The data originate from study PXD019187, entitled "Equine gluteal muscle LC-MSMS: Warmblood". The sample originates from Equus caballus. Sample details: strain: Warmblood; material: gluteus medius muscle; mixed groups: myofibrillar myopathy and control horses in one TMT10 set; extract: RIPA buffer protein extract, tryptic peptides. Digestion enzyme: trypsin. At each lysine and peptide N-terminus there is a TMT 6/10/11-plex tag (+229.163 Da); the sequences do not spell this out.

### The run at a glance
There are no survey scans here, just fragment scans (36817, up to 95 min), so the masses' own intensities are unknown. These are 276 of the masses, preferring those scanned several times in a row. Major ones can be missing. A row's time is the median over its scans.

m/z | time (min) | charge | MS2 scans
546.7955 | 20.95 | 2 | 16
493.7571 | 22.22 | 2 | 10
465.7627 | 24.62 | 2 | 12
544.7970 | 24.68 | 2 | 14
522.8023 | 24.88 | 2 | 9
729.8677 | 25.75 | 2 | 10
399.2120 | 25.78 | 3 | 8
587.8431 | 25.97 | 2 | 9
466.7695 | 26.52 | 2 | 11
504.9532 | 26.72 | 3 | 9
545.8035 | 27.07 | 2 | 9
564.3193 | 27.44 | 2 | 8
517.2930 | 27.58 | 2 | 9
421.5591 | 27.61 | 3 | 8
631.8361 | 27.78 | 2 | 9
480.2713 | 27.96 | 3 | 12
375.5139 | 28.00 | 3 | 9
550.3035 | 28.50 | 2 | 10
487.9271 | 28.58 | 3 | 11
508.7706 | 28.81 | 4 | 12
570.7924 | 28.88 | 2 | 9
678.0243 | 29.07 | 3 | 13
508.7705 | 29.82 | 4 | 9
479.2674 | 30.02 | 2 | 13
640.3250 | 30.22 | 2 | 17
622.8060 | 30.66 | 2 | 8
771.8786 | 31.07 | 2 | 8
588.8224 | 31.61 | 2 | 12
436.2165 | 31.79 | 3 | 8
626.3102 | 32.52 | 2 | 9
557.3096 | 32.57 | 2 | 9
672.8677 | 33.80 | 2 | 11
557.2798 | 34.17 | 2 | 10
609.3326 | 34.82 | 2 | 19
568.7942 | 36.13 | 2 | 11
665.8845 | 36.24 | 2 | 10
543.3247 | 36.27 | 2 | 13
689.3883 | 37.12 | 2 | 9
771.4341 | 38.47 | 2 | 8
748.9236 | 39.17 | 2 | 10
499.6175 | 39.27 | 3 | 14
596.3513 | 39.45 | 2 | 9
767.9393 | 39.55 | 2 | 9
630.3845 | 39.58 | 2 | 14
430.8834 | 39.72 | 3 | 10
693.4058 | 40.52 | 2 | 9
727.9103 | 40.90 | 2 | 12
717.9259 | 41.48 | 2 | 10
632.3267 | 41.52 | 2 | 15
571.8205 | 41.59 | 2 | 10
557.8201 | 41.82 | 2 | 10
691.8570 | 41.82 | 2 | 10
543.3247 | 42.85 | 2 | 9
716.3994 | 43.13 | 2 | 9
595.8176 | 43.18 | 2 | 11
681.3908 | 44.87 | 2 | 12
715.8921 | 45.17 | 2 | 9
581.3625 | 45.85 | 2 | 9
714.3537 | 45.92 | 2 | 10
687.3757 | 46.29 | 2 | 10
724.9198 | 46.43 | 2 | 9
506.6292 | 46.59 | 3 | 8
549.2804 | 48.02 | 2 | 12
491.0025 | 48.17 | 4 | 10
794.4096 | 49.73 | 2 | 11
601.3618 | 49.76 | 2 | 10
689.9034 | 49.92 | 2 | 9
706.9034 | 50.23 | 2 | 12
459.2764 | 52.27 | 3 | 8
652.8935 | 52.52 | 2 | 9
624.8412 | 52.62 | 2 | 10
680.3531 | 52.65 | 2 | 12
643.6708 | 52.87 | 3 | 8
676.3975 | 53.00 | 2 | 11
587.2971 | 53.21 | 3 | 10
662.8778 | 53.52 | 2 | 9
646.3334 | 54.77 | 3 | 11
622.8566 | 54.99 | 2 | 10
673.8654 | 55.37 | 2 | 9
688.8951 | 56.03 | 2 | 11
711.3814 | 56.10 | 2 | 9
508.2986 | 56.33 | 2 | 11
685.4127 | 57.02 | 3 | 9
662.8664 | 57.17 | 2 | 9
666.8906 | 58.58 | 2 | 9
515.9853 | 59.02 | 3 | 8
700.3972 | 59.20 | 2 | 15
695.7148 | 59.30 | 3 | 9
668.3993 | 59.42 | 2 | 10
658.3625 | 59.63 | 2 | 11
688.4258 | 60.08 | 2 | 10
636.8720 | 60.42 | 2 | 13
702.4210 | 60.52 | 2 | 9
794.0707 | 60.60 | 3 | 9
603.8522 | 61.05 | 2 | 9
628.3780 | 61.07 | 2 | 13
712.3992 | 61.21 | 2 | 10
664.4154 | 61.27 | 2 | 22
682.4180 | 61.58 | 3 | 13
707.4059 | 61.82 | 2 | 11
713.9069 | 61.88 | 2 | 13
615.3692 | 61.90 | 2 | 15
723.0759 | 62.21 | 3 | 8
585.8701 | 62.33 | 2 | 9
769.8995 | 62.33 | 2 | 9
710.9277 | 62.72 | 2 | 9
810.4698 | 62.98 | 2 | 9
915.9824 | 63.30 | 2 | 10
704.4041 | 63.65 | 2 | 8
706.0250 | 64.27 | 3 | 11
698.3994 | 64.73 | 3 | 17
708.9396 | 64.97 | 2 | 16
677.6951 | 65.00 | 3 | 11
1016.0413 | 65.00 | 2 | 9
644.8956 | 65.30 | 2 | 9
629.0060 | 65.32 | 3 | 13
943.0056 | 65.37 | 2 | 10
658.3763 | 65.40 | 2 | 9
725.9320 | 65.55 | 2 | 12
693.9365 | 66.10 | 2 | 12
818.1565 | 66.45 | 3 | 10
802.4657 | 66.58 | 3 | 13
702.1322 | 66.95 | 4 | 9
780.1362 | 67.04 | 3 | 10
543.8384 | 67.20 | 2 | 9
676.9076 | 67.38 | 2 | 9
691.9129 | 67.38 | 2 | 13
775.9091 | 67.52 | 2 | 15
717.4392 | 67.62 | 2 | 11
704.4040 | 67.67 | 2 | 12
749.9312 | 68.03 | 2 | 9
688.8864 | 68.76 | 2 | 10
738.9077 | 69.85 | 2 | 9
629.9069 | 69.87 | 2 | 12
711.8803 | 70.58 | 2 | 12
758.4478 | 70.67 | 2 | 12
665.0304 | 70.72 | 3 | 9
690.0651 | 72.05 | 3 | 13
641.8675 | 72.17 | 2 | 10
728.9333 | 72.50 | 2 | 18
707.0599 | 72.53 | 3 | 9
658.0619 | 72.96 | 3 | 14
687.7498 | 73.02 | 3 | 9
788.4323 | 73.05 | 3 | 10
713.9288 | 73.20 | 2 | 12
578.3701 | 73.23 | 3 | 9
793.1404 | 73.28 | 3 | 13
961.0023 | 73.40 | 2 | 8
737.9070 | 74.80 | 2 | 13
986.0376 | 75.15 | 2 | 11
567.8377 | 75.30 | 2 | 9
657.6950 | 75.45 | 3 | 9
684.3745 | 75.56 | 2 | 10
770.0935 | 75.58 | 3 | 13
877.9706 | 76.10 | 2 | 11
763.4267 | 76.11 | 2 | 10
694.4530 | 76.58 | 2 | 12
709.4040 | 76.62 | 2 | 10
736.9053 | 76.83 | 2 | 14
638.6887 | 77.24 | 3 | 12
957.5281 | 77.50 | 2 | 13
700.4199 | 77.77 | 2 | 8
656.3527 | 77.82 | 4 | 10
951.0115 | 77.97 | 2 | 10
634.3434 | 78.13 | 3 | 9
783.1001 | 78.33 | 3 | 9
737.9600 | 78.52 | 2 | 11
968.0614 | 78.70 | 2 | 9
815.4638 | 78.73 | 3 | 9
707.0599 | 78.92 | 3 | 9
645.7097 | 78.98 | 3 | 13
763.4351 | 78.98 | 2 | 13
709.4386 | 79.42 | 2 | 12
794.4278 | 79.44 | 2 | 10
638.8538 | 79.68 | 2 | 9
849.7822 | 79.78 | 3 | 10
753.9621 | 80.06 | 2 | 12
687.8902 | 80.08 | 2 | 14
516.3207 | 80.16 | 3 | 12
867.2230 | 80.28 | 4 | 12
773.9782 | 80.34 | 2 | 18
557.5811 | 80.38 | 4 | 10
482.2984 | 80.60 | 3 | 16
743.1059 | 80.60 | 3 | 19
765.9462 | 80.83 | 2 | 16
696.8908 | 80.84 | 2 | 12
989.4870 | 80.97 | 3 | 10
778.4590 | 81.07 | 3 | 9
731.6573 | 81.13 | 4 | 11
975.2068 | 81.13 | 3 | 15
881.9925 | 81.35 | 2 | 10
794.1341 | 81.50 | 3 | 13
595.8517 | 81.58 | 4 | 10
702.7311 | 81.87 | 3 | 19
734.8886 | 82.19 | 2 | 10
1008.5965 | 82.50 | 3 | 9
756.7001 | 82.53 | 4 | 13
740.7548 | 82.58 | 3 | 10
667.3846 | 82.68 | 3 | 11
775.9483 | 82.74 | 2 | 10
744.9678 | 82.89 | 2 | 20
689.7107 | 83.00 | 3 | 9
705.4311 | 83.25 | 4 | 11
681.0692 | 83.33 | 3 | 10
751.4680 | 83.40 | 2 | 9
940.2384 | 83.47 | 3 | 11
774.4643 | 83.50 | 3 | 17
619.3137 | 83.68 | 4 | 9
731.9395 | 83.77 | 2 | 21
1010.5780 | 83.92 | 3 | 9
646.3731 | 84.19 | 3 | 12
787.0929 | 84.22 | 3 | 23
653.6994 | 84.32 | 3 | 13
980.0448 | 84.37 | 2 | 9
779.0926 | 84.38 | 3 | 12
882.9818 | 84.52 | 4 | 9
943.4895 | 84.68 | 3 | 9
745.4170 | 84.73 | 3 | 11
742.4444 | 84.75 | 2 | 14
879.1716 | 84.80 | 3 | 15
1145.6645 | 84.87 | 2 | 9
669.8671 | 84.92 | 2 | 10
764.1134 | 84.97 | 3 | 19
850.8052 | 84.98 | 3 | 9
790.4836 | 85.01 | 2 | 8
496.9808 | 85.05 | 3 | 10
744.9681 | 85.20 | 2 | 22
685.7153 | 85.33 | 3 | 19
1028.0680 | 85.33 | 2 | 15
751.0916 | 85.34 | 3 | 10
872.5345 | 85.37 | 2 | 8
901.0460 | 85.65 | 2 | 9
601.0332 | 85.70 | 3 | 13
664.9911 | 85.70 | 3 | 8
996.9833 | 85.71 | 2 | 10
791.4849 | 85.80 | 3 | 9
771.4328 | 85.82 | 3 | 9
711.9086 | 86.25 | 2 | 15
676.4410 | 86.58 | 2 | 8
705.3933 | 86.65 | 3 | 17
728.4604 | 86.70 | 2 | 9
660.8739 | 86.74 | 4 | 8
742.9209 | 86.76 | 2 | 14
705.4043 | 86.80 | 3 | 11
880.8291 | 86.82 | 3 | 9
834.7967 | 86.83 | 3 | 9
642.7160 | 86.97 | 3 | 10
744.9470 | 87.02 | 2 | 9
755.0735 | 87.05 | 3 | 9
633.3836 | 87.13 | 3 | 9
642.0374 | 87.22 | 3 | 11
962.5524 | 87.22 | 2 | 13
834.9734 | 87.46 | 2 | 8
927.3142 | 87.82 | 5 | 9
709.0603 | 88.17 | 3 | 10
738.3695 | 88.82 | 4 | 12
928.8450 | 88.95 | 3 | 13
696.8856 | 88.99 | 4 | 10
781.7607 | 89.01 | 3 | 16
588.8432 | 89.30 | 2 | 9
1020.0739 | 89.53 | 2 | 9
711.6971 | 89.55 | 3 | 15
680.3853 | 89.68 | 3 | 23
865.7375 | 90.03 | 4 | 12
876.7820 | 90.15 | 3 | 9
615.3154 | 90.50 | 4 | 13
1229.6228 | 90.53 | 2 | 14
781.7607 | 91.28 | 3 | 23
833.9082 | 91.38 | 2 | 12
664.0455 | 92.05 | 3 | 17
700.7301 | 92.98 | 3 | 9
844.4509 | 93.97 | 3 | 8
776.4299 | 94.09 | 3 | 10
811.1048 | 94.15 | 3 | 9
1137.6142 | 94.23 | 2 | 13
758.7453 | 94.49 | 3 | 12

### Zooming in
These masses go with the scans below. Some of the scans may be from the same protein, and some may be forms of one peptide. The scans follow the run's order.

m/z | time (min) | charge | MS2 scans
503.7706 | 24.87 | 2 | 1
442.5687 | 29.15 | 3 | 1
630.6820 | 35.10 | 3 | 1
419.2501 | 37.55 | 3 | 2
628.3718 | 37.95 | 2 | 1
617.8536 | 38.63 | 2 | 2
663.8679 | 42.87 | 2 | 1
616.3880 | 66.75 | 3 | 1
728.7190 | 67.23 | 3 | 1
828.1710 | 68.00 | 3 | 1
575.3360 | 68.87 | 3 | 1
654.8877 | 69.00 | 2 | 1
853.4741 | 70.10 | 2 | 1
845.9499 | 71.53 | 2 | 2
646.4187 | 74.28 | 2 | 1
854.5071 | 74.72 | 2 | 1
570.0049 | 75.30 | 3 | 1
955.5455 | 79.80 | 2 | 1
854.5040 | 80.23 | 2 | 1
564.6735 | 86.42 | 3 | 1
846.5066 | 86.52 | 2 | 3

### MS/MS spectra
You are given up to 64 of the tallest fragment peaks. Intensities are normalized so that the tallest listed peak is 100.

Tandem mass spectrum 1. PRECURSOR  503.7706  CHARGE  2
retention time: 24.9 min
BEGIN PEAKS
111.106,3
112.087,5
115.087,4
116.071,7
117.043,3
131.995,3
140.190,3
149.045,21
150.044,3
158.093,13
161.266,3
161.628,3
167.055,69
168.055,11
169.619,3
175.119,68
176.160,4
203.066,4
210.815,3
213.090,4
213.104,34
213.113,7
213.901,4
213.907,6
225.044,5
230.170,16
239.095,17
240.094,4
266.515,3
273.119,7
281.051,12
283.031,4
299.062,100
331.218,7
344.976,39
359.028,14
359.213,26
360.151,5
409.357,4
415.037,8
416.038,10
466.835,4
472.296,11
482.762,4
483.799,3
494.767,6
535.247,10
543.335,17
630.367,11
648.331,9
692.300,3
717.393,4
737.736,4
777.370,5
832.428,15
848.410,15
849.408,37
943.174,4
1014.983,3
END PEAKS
Leading candidate: EIASSDR
ID confidence: very high
From: Titin (TTN, A0A5F5PKC5)
Identified fragments:
175.119,y1+
359.213,b1+
543.335,b3+
230.170,cleaved tag
832.428,b6+
158.093,y1-NH3+
472.296,b2+
630.367,b4+
535.247,y5+
648.331,y6+
331.218,a1+
273.119,y2-NH3+
494.767,precursor-H2O++
112.087,imm R-NH3
360.151,y3-NH3+
717.393,b5+

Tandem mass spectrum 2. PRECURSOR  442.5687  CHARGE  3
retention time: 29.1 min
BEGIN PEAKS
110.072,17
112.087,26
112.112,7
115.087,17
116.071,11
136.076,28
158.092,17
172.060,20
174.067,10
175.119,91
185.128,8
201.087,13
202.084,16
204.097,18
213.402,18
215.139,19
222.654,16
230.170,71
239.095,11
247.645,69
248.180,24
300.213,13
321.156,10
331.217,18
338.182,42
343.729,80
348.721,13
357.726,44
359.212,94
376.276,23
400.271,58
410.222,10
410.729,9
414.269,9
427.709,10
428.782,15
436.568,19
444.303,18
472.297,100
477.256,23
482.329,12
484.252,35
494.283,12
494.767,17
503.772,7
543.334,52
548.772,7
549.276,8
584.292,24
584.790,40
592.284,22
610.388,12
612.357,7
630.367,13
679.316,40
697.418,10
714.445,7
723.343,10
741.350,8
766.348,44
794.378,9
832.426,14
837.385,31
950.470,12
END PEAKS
Against scan 1, the neutral mass is about 319.16 Da heavier. The peaks in common include scan 1's b1+, b2+, b3+, b4+, b6+ and y1+.
Leading candidate: EIASSDRYR
ID confidence: very high
From: Titin (TTN, A0A5F5PKC5)
Identified fragments:
472.297,b2+
359.212,b1+
175.119,y1+
230.170,cleaved tag
247.645,y3++
543.334,b3+
766.348,y6-NH3+
338.182,y2+
679.316,y5-NH3+
484.252,y8++
837.385,y7-NH3+
136.076,imm Y
112.087,imm R-NH3
477.256,y3-NH3+
592.284,y4-NH3+
436.568,precursor-H2O+++
444.303,a2+
331.217,a1+
158.092,y1-NH3+
494.767,b7++
832.426,b6+
630.367,b4+
494.283,y3+
950.470,y8-NH3+
427.709,y7++
321.156,y2-NH3+
185.128,internal IA
612.357,b4-H2O+

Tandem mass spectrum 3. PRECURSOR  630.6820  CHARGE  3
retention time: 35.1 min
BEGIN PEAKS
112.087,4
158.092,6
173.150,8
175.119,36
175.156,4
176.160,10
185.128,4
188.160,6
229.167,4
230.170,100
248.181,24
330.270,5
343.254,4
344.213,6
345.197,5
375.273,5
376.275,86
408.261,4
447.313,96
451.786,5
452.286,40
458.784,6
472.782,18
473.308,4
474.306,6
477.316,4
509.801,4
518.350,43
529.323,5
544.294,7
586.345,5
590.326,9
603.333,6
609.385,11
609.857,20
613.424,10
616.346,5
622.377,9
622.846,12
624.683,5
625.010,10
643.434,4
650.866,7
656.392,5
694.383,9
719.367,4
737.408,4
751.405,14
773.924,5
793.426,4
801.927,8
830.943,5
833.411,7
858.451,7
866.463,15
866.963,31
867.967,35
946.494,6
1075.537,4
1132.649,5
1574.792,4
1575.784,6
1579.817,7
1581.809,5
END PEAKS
Leading candidate: NNKELNESNTIR
ID confidence: very high
From: Titin (TTN, A0A5F5PKC5)
Identified fragments:
230.170,cleaved tag
175.119,y1+
472.782,b4++
751.405,b9++
625.010,precursor-NH3+++
694.383,b8++
590.326,y5+
801.927,b10++
833.411,y7+
650.866,b7++
946.494,y8+
344.213,b1+
158.092,y1-NH3+
586.345,b6++
773.924,y11++
529.323,b5++
624.683,precursor-H2O+++
719.367,y6+
1075.537,y9+
408.261,b3++
112.087,imm R-NH3

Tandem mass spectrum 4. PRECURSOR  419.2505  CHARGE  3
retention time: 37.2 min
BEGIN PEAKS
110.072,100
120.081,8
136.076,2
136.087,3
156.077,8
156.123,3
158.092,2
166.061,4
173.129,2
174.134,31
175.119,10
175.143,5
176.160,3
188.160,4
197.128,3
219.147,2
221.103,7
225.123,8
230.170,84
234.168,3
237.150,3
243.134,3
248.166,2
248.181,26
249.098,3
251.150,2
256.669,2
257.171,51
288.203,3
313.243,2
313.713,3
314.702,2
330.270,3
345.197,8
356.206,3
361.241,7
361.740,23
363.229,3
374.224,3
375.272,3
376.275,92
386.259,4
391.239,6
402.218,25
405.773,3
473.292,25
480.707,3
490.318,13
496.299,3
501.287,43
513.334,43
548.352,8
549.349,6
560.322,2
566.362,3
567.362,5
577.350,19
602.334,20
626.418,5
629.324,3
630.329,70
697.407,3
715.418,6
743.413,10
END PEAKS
Leading candidate: DGVEIHK
ID confidence: very high
From: Titin (TTN, A0A5F5PKC5)
Identified fragments:
110.072,imm H
376.275,y1+
230.170,cleaved tag
630.329,b4+
257.171,y2++
501.287,b3+
513.334,y2+
402.218,b2+
473.292,a3+
602.334,a4+
743.413,b5+
225.123,internal EI-H2O
345.197,b1+
715.418,a5+
626.418,y3+
313.713,y3++
374.224,a2+
243.134,internal EI
251.150,internal IH

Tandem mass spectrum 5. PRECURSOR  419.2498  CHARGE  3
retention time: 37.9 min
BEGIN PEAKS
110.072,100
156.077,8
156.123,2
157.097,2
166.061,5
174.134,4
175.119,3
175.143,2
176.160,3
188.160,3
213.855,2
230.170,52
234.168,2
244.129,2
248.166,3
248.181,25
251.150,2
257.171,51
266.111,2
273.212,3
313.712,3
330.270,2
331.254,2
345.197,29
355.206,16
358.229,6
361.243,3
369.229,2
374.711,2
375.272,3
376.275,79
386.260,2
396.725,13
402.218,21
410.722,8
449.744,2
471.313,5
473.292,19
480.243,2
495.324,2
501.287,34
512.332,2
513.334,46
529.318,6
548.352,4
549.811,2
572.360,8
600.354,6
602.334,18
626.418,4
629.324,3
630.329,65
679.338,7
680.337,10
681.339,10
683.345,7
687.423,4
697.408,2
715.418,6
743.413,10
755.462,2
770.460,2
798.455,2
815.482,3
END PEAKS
Same precursor as scan 4. Recurring here: that scan's b3+, b4+, b5+, y1+, y2+, y2++, y3+ and y3++.
Leading candidate: DGVEIHK
ID confidence: very high
From: Titin (TTN, A0A5F5PKC5)
Identified fragments:
110.072,imm H
376.275,y1+
630.329,b4+
230.170,cleaved tag
257.171,y2++
513.334,y2+
501.287,b3+
345.197,b1+
402.218,b2+
473.292,a3+
602.334,a4+
743.413,b5+
715.418,a5+
626.418,y3+
313.712,y3++
251.150,internal IH
495.324,y2-H2O+
369.229,y4-H2O++
755.462,y4+
157.097,internal GV

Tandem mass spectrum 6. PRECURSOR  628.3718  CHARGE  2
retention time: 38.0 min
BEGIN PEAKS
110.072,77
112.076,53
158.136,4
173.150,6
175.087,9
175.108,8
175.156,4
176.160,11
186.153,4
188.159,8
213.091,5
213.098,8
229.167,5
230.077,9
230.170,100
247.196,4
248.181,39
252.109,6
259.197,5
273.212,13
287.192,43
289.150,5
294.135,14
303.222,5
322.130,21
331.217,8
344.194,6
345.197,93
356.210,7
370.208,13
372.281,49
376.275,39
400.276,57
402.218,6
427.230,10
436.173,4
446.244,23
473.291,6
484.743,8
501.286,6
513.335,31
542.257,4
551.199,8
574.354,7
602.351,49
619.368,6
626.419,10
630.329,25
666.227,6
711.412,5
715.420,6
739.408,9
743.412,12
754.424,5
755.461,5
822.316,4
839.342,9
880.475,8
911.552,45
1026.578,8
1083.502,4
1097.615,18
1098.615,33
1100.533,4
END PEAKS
The same neutral mass as scan 4, at another charge. The peaks in common include scan 4's b1+, b2+, b3+, b4+, b5+, y1+, y2+ and y3+.
Leading candidate: DGVEIHK
ID confidence: very high
From: Titin (TTN, A0A5F5PKC5)
Identified fragments:
230.170,cleaved tag
345.197,b1+
110.072,imm H
911.552,y6+
376.275,y1+
513.335,y2+
630.329,b4+
743.412,b5+
626.419,y3+
880.475,b6+
501.286,b3+
619.368,precursor-H2O++
473.291,a3+
402.218,b2+
715.420,a5+
755.461,y4+

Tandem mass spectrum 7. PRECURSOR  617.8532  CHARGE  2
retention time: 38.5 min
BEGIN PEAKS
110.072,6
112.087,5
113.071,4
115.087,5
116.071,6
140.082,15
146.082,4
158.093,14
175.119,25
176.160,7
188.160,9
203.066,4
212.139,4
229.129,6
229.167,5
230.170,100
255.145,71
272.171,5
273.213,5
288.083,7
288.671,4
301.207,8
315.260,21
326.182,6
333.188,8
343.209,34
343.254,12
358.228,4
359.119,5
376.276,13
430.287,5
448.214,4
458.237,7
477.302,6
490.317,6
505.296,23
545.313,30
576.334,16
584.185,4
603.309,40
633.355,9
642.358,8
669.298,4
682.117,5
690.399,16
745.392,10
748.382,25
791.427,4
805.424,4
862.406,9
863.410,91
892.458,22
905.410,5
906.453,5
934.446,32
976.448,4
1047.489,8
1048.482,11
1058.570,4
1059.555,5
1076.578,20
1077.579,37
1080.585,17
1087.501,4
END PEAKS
Leading candidate: ISDAENK
ID confidence: very high
From: Titin (TTN, A0A5F5PKC5)
Identified fragments:
230.170,cleaved tag
545.313,b3+
892.458,y6+
315.260,a1+
690.399,y4+
376.276,y1+
343.254,b1+
745.392,b5+
490.317,y2+
430.287,b2+
805.424,y5+

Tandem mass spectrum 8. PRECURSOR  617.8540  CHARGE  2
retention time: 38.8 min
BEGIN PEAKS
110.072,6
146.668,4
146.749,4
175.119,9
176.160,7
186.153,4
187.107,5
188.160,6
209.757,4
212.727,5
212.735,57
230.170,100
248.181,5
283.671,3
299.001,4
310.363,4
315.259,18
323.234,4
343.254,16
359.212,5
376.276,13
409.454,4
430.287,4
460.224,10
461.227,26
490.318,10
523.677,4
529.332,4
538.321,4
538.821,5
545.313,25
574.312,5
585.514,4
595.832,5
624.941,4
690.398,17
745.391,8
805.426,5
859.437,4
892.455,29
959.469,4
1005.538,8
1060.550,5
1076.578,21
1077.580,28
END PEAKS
The same precursor as scan 7 and at about the same time. The peaks in common include scan 7's b2+, b3+, b5+, y1+, y2+, y4+, y5+ and y6+.
Leading candidate: ISDAENK
ID confidence: very high
From: Titin (TTN, A0A5F5PKC5)
Identified fragments:
230.170,cleaved tag
892.455,y6+
545.313,b3+
315.259,a1+
690.398,y4+
343.254,b1+
376.276,y1+
490.318,y2+
745.391,b5+
805.426,y5+
859.437,b6+
430.287,b2+

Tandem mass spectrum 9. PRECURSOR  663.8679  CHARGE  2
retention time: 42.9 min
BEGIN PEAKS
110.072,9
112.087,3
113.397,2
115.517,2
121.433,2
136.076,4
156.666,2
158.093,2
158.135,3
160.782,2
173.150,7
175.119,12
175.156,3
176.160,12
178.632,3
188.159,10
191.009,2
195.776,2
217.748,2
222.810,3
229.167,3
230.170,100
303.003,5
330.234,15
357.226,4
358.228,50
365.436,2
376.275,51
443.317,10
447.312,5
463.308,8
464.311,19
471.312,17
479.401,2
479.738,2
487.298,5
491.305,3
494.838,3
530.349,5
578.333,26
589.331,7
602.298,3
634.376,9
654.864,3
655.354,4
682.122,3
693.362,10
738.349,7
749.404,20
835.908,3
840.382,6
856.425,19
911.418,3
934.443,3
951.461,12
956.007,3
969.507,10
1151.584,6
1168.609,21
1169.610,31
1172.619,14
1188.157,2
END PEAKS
Leading candidate: QIYDSDK
ID confidence: very high
From: Titin (TTN, A0A5F5PKC5)
Identified fragments:
230.170,cleaved tag
376.275,y1+
358.228,b1+
578.333,y3+
749.404,b4+
856.425,y5+
471.312,b2+
330.234,a1+
951.461,b6+
693.362,y4+
969.507,y6+
443.317,a2+
634.376,b3+
655.354,precursor-NH3++
136.076,imm Y
654.864,precursor-H2O++
934.443,b6-NH3+
491.305,y2+

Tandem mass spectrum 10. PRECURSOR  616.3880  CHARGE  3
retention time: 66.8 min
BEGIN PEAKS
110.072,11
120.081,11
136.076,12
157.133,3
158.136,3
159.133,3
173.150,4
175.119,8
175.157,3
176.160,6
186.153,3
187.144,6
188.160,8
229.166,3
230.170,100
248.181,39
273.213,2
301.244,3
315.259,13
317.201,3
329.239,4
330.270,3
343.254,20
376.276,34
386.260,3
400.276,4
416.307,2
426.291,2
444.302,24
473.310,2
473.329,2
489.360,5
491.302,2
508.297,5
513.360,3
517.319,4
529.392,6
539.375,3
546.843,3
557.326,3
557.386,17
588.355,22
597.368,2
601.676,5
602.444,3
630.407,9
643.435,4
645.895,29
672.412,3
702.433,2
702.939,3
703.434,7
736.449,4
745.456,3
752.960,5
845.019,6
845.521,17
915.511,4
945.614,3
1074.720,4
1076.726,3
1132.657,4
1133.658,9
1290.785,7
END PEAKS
Leading candidate: ITIPTFKPDK
ID confidence: very high
From: Titin (TTN, A0A5F5PKC5)
Identified fragments:
230.170,cleaved tag
376.276,y1+
645.895,y7++
444.302,b2+
588.355,y3+
343.254,b1+
557.386,b3+
315.259,a1+
120.081,imm F
630.407,b7++
703.434,internal PTFK
1290.785,y7+
529.392,a3+
752.960,y9++
736.449,b9++
915.511,internal PTFKPD
546.843,y5++
539.375,b3-H2O+
702.939,y8++ 13C
945.614,y4+
426.291,b2-H2O+
702.433,y8++
473.310,y4++
491.302,y2+
416.307,a2+
597.368,y6++

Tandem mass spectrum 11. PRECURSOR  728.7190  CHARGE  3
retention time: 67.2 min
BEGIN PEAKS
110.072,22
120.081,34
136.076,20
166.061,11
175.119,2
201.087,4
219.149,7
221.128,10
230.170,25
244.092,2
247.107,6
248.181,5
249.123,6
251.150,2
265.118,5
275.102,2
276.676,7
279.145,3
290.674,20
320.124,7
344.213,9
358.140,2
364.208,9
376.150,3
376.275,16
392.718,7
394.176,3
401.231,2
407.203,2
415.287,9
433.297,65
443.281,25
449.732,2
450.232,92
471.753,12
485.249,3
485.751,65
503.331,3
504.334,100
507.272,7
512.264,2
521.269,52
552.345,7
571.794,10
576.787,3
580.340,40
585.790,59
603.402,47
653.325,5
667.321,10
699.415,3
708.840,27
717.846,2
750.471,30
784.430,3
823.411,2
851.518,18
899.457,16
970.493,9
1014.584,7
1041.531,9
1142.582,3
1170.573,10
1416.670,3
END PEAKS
Leading candidate: NVHFGDAAEYTFVAGK
ID confidence: very high
From: Titin (TTN, A0A5F5PKC5)
Identified fragments:
504.334,y3+
450.232,b6++
433.297,y2+
485.751,b7++
585.790,b9++
521.269,b8++
603.402,y4+
580.340,b3+
120.081,imm F
750.471,y5+
708.840,b11-H2O++
443.281,b2+
230.170,cleaved tag
110.072,imm H
136.076,imm Y
290.674,b3++
851.518,y6+
376.275,y1+
899.457,b6+
667.321,b10++
1170.573,b9+
221.128,internal TF-CO
344.213,b1+
1041.531,b8+
364.208,b4++
970.493,b7+
415.287,a2+
320.124,internal FGD
392.718,b5++
1014.584,y7+
552.345,a3+
249.123,internal TF
247.107,internal YT-H2O
265.118,internal YT
201.087,internal AE
1142.582,a9+
784.430,b5+
576.787,b9-H2O++
1416.670,b11-H2O+
512.264,b8-H2O++
717.846,b11++
244.092,internal GDA

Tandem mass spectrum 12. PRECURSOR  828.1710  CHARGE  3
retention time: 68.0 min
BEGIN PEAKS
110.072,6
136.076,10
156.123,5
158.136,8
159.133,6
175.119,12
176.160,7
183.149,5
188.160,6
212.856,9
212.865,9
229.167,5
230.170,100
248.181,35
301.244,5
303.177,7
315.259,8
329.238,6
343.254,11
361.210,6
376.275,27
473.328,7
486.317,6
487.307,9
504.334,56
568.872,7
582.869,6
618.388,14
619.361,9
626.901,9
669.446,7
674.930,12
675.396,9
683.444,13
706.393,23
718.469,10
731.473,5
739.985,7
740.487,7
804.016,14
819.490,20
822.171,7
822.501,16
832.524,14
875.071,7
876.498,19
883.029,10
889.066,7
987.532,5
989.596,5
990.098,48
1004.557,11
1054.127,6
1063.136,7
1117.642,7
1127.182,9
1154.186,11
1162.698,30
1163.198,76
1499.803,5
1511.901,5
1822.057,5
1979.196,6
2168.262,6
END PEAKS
Leading candidate: MKPRPIAILQGLSDQK
ID confidence: very high
From: Titin (TTN, A0A5F5PKC5)
Identified fragments:
230.170,cleaved tag
504.334,y2+
990.098,b14++
376.275,y1+
706.393,y4+
876.498,y6+
822.501,precursor-NH3+++
618.388,b7-NH3++
832.524,b11++
804.016,b10++
683.444,b8++
674.930,b8-NH3++
1004.557,y7+
883.029,y14++
718.469,b2+
619.361,y3+
487.307,y2-NH3+
626.901,b7++
740.487,b9++ 13C
739.985,b9++
889.066,b12++
822.171,precursor-H2O+++
1117.642,y8+
582.869,b6-NH3++
1979.196,b14+
1054.127,b15++
486.317,b4++
361.210,b1+
731.473,b9-NH3++
987.532,y7-NH3+
1511.901,y12+

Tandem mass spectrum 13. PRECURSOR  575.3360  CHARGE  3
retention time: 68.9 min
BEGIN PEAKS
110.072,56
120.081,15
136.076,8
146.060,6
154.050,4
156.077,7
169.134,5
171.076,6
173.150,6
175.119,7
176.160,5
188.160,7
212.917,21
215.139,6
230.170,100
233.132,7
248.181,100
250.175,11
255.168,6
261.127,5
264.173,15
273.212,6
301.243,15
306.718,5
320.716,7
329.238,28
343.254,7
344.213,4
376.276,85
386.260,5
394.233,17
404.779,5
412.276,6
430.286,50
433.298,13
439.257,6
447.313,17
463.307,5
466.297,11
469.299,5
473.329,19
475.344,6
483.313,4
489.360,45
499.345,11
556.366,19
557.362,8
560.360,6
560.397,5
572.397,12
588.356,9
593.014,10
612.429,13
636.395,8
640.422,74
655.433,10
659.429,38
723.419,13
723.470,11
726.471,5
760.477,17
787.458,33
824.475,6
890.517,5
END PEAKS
Leading candidate: VTPIM(+15.99)ITSM(+15.99)LK
ID confidence: very high
From: Titin (TTN, A0A5F5PKC5)
Identified fragments:
230.170,cleaved tag
376.276,y1+
640.422,b4+
430.286,b2+
489.360,y2+
659.429,y4-CH4SO+
787.458,b5+
329.238,b1+
760.477,y5-CH4SO+
301.243,a1+
612.429,a4+
572.397,y3-CH4SO+
499.345,a3+
723.470,b5-CH4SO+
636.395,y3+
824.475,y5+
412.276,b2-H2O+

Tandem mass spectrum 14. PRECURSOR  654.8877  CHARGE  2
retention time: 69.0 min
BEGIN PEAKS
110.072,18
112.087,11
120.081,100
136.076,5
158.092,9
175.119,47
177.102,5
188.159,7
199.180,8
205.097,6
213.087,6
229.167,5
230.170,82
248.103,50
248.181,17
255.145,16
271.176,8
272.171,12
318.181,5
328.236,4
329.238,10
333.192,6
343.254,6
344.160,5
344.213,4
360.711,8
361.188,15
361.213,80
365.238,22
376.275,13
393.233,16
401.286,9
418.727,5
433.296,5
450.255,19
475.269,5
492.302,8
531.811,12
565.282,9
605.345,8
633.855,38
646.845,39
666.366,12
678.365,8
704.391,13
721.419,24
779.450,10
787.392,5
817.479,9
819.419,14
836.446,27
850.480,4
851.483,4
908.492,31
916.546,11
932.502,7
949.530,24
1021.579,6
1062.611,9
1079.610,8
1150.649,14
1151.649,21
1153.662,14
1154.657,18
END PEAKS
Leading candidate: YVSSLEILR
ID confidence: very high
From: Titin (TTN, A0A5F5PKC5)
Identified fragments:
230.170,cleaved tag
175.119,y1+
908.492,b6+
365.238,a1+
393.233,b1+
666.366,b4+
916.546,y8+
112.087,imm R-NH3
779.450,b5+
401.286,y3+
158.092,y1-NH3+
817.479,y7+
492.302,b2+
271.176,y2-NH3+
1021.579,b7+
136.076,imm Y

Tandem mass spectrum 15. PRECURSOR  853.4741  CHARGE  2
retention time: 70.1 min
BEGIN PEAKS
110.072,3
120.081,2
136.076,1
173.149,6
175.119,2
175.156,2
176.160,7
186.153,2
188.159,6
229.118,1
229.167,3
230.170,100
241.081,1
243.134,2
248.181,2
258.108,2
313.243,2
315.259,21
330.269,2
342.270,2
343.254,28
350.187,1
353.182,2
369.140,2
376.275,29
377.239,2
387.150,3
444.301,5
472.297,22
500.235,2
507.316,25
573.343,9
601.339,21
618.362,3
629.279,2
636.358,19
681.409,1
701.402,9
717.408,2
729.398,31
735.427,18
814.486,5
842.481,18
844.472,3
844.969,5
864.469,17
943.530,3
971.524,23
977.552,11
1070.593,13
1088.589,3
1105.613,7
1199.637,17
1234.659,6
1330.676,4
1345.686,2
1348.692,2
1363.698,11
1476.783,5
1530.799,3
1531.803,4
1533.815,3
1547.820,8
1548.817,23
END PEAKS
Leading candidate: IEEQIEVEMK
ID confidence: very high
From: Titin (TTN, A0A5F5PKC5)
Identified fragments:
230.170,cleaved tag
729.398,b4+
376.275,y1+
343.254,b1+
507.316,y2+
971.524,b6+
472.297,b2+
315.259,a1+
601.339,b3+
636.358,y3+
842.481,b5+
735.427,y4+
1199.637,b8+
864.469,y5+
1070.593,b7+
1363.698,y9+
977.552,y6+
573.343,a3+
701.402,a4+
1105.613,y7+
1234.659,y8+
814.486,a5+
444.301,a2+
844.969,precursor-NH3++
1330.676,b9+
844.472,precursor-H2O++
1088.589,y7-NH3+
943.530,a6+
387.150,internal EEQ
500.235,internal EEQI
258.108,internal EQ
243.134,internal IE
1345.686,y9-H2O+
369.140,internal EEQ-H2O
717.408,y4-H2O+
229.118,internal EV

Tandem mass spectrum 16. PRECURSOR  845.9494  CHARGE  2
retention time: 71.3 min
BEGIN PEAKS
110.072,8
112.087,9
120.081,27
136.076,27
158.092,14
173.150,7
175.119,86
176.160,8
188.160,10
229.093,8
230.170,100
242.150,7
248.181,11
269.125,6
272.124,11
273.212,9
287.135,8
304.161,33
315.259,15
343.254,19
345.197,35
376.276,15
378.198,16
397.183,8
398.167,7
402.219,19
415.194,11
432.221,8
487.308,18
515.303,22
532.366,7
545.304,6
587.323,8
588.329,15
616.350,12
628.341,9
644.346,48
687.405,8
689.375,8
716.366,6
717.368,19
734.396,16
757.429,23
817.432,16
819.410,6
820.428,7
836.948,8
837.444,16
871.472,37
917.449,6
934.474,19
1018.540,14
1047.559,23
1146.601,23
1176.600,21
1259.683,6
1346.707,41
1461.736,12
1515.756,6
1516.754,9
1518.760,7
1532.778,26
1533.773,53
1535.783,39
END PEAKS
Leading candidate: DGIEINFQIQER
ID confidence: very high
From: Titin (TTN, A0A5F5PKC5)
Identified fragments:
230.170,cleaved tag
175.119,y1+
644.346,b4+
1346.707,y11+
871.472,b6+
345.197,b1+
304.161,y2+
120.081,imm F
757.429,b5+
1146.601,b8+
1047.559,y8+
515.303,b3+
1176.600,y9+
934.474,y7+
402.219,b2+
487.308,a3+
837.444,precursor-NH3++
1018.540,b7+
158.092,y1-NH3+
616.350,a4+
415.194,y3-NH3+
112.087,imm R-NH3
287.135,y2-NH3+
432.221,y3+
836.948,precursor-H2O++
820.428,y6+
242.150,internal QI
917.449,y7-NH3+
545.304,y4+
1259.683,b9+

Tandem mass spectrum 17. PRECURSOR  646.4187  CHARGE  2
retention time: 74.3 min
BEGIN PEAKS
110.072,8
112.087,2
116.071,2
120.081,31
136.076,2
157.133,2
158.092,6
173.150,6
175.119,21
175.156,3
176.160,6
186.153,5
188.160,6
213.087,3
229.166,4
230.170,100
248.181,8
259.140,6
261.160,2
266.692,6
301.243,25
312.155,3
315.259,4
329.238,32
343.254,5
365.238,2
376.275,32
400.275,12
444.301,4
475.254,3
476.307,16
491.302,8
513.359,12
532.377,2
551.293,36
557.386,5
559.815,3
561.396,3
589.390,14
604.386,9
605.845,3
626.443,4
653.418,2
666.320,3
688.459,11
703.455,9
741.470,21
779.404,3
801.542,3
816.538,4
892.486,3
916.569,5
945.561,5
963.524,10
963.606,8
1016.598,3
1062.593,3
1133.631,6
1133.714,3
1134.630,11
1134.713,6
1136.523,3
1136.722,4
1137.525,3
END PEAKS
Leading candidate: VFIVIDK
ID confidence: very high
From: Titin (TTN, A0A5F5PKC5)
Identified fragments:
230.170,cleaved tag
329.238,b1+
376.275,y1+
120.081,imm F
301.243,a1+
476.307,b2+
589.390,b3+
688.459,b4+
604.386,y3+
703.455,y4+
963.606,y6+
491.302,y2+
916.569,b6+
816.538,y5+
801.542,b5+
561.396,a3+
Probably mixed in: VALLDFGATR, charge 2, m/z 646.38; its peaks: y1+ 175.119, b2+ 400.275, b3+ 513.359, y5+ 551.293, b4+ 626.443, y6+ 666.320, b5+ 741.470, y7+ 779.404, y8+ 892.486, b7+ 945.561, y9+ 963.524, b8+ 1016.598

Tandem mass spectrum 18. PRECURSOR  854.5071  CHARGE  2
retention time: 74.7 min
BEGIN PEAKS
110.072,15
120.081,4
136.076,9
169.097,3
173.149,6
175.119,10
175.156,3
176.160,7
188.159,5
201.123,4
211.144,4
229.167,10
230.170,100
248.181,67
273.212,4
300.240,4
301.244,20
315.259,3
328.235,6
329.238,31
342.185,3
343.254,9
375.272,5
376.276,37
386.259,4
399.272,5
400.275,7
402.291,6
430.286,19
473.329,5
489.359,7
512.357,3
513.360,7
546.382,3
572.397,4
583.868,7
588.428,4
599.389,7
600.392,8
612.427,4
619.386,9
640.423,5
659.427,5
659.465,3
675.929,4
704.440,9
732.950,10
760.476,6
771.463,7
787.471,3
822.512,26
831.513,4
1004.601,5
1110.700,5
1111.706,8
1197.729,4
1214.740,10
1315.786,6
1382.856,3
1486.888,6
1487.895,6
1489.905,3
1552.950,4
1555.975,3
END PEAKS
Compared with scan 13, the neutral mass is about 15.99 Da lighter. Shared peaks include scan 13's b1+, b2+, b4+, y1+ and y2+. Shifted by that mass: that scan's b5+ to 771.463.
Leading candidate: VTPIMITSM(+15.99)LK
ID confidence: low
Could also be: VTPIM(+15.99)ITSMLK (low)
These differ only in where the modification sits.
From: Titin (TTN, A0A5F5PKC5)
Identified fragments, taking the likeliest candidate:
230.170,cleaved tag
376.276,y1+
329.238,b1+
822.512,precursor-CH4SO++
301.244,a1+
430.286,b2+
1214.740,y9-CH4SO+
489.359,y2+
771.463,b5+
1315.786,y10-CH4SO+
402.291,a2+
760.476,y5-CH4SO+
640.423,b4+
1004.601,y7-CH4SO+
659.427,y4-CH4SO+
572.397,y3-CH4SO+
612.427,a4+
342.185,internal PIM

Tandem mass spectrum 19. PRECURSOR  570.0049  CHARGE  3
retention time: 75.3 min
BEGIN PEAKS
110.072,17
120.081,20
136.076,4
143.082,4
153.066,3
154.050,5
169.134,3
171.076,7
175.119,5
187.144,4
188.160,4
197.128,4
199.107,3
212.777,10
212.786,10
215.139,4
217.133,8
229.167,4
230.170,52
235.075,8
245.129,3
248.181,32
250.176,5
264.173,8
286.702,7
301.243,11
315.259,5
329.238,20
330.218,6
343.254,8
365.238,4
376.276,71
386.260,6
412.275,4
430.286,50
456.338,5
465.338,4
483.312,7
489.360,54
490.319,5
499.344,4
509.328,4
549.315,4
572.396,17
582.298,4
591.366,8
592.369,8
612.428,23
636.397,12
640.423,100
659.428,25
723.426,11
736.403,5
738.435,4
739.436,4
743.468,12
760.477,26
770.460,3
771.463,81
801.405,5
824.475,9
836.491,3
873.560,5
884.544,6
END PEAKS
Relative to scan 13, this peptide measures about 15.99 Da lighter. Recurring here: scan 13's b1+, b2+, b4+, y1+, y2+, y3+ and y5+. Shifted by that mass: that scan's b5+ to 771.463.
Leading candidate: VTPIMITSM(+15.99)LK
ID confidence: very high
From: Titin (TTN, A0A5F5PKC5)
Identified fragments:
640.423,b4+
771.463,b5+
376.276,y1+
489.360,y2+
230.170,cleaved tag
430.286,b2+
760.477,y5-CH4SO+
659.428,y4-CH4SO+
612.428,a4+
329.238,b1+
572.396,y3-CH4SO+
743.468,a5+
636.397,y3+
723.426,y4+
301.243,a1+
824.475,y5+
217.133,internal IM-CO
235.075,internal SM(+15.99)
884.544,b6+
873.560,y6-CH4SO+
499.344,a3+
509.328,b3-H2O+
412.275,b2-H2O+
187.144,internal IT-CO
197.128,internal IT-H2O
215.139,internal IT
199.107,internal TP
245.129,internal IM

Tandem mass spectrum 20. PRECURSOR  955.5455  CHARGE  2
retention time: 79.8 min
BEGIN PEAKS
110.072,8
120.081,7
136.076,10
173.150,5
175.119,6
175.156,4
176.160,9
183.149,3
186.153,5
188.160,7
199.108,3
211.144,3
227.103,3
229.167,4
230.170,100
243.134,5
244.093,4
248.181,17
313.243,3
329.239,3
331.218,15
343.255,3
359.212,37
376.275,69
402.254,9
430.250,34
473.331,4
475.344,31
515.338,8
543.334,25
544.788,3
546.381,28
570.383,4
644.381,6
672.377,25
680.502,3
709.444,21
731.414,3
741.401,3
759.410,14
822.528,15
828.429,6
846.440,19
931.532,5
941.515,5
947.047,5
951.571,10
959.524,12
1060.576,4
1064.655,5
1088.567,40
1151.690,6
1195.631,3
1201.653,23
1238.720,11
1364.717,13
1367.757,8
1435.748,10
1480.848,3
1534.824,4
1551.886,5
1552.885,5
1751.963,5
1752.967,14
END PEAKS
Leading candidate: EALESSLELYAVK
ID confidence: very high
From: Titin (TTN, A0A5F5PKC5)
Identified fragments:
230.170,cleaved tag
376.275,y1+
1088.567,b8+
359.212,b1+
430.250,b2+
475.344,y2+
546.381,y3+
672.377,b4+
543.334,b3+
1201.653,b9+
709.444,y4+
846.440,b6+
331.218,a1+
822.528,y5+
759.410,b5+
1364.717,b10+
959.524,b7+
1238.720,y9+
1435.748,b11+
136.076,imm Y
951.571,y6+
402.254,a2+
1367.757,y10+
515.338,a3+
644.381,a4+
1151.690,y8+
828.429,b6-H2O+
1064.655,y7+
1552.885,y12+ 13C
941.515,b7-H2O+
931.532,a7+
1551.886,y12+
243.134,internal LE
1534.824,b12+
1060.576,a8+
1480.848,y11+
731.414,a5+
741.401,b5-H2O+

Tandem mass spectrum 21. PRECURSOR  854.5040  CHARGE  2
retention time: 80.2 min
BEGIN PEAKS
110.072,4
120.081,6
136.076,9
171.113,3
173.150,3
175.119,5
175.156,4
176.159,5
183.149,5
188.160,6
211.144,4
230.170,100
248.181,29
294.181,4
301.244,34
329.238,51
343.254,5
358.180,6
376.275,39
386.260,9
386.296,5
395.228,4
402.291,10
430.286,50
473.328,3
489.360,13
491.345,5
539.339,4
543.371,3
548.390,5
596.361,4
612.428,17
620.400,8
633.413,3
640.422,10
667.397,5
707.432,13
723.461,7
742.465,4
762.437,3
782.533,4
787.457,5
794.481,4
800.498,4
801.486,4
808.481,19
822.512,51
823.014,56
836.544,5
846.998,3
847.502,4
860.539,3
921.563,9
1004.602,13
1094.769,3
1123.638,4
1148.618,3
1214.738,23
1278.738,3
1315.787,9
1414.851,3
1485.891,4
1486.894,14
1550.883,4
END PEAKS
The same neutral mass as scan 19, at another charge, but 5 min later. A modification may sit on another residue here, which would move the fragments between the two sites. Recurring here: that scan's b1+, b2+, b4+, y1+ and y2+.
Leading candidate: VTPIM(+15.99)ITSMLK
ID confidence: very high
From: Titin (TTN, A0A5F5PKC5)
Identified fragments:
230.170,cleaved tag
823.014,precursor-CH4SO++ 13C
822.512,precursor-CH4SO++
329.238,b1+
430.286,b2+
376.275,y1+
301.244,a1+
1214.738,y9-CH4SO+
808.481,y5+
612.428,a4+
1004.602,y7-CH4SO+
489.360,y2+
707.432,y4+
402.291,a2+
640.422,b4+
921.563,y6+
1315.787,y10-CH4SO+
620.400,y3+
723.461,b5-CH4SO+
358.180,internal PIM(+15.99)
836.544,b6-CH4SO+
787.457,b5+
1278.738,y9+

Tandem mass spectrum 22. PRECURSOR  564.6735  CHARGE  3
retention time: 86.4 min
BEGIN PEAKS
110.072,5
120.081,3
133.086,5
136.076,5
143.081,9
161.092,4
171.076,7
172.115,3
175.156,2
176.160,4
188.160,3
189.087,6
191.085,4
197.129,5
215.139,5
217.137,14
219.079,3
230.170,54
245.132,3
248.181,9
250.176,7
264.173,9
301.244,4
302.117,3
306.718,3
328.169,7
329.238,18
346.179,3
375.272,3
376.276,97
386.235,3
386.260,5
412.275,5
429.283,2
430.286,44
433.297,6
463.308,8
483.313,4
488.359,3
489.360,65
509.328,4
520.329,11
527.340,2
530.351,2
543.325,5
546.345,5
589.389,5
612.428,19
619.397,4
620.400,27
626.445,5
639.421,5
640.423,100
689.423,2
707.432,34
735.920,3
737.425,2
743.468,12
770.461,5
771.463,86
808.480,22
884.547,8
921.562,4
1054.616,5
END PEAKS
Compared with scan 19, this peptide measures about 15.99 Da lighter. The peaks in common include that scan's b1+, b2+, b4+, b5+, b6+, y1+ and y2+. Shifted by that mass: that scan's y3+ to 620.400, y4+ to 707.432, y5+ to 808.480.
Leading candidate: VTPIMITSMLK
ID confidence: very high
From: Titin (TTN, A0A5F5PKC5)
Identified fragments:
640.423,b4+
376.276,y1+
771.463,b5+
489.360,y2+
230.170,cleaved tag
430.286,b2+
707.432,y4+
620.400,y3+
808.480,y5+
612.428,a4+
329.238,b1+
217.137,internal IM-CO
743.468,a5+
884.547,b6+
328.169,internal MIT-H2O
171.076,internal TS-H2O
189.087,internal TS
215.139,internal IT
1054.616,b8-H2O+
412.275,b2-H2O+
197.129,internal IT-H2O
161.092,internal TS-CO
509.328,b3-H2O+
301.244,a1+
191.085,internal SM-CO
921.562,y6+
245.132,internal IM
346.179,internal MIT
219.079,internal SM
689.423,y4-H2O+
527.340,b3+

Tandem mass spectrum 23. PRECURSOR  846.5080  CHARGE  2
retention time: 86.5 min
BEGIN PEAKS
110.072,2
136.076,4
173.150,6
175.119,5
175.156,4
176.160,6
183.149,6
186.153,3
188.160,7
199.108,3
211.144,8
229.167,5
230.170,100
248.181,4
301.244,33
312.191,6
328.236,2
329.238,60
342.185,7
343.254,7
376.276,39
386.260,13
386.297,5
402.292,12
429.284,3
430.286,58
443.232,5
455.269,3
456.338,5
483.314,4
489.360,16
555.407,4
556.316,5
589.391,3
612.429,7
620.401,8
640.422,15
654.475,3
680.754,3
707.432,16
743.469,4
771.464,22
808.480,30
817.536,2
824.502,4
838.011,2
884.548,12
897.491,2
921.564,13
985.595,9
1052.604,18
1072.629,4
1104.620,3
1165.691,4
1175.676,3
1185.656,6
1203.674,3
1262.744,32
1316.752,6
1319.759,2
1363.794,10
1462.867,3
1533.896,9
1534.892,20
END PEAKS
The same neutral mass as scan 22, in a different charge state and at about the same time. The peaks in common include that scan's b5+, b6+, y1+, y2+, y3+, y4+, y5+ and y6+.
Leading candidate: VTPIMITSMLK
ID confidence: very high
From: Titin (TTN, A0A5F5PKC5)
Identified fragments:
230.170,cleaved tag
329.238,b1+
430.286,b2+
376.276,y1+
301.244,a1+
1262.744,y9+
808.480,y5+
771.464,b5+
1052.604,y7+
489.360,y2+
707.432,y4+
640.422,b4+
921.564,y6+
402.292,a2+
884.548,b6+
1363.794,y10+
985.595,b7+
211.144,internal PI
620.401,y3+
342.185,internal PIM
612.429,a4+
183.149,internal PI-CO
1185.656,b9-H2O+
1316.752,b10+
312.191,internal TPI
556.316,internal PIMIT
443.232,internal TPIM
1165.691,y8+
1072.629,b8+
743.469,a5+
1203.674,b9+
455.269,internal PIMI
1175.676,a9+
199.108,internal TP

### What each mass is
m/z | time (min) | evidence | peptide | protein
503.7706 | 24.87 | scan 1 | EIASSDR | TTN
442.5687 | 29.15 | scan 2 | EIASSDRYR | TTN
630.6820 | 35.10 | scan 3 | NNKELNESNTIR | TTN
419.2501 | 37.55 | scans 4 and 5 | DGVEIHK | TTN
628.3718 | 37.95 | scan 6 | DGVEIHK | TTN
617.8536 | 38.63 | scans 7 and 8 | ISDAENK | TTN
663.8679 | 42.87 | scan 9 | QIYDSDK | TTN
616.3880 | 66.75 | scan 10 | ITIPTFKPDK | TTN
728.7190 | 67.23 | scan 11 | NVHFGDAAEYTFVAGK | TTN
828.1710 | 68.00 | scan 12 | MKPRPIAILQGLSDQK | TTN
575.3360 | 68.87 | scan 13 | VTPIM(+15.99)ITSM(+15.99)LK | TTN
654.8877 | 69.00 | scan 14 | YVSSLEILR | TTN
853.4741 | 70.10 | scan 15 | IEEQIEVEMK | TTN
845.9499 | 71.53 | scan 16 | DGIEINFQIQER | TTN
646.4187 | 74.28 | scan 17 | VFIVIDK | TTN
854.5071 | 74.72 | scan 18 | VTPIMITSM(+15.99)LK (site uncertain) | TTN
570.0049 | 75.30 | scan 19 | VTPIMITSM(+15.99)LK | TTN
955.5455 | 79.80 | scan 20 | EALESSLELYAVK | TTN
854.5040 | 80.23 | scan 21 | VTPIM(+15.99)ITSMLK | TTN
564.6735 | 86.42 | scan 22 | VTPIMITSMLK | TTN
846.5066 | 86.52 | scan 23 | VTPIMITSMLK | TTN

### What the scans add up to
- Scans 1, 2, 3, 4, 5, 6, 7, 8, 9, 10, 11, 12, 13, 14, 15, 16, 17, 18, 19, 20, 21, 22 and 23: 15 peptides of Titin (TTN, A0A5F5PKC5). These scans cover residues 1918-1927, 2069-2075, 2210-2225, 2260-2266, 2825-2835, 2888-2903, 3041-3052, 3303-3312, 3354-3360, 3368-3376, 3458-3464, 3633-3644, 4011-4019 and 4116-4128 of its 34359 residues.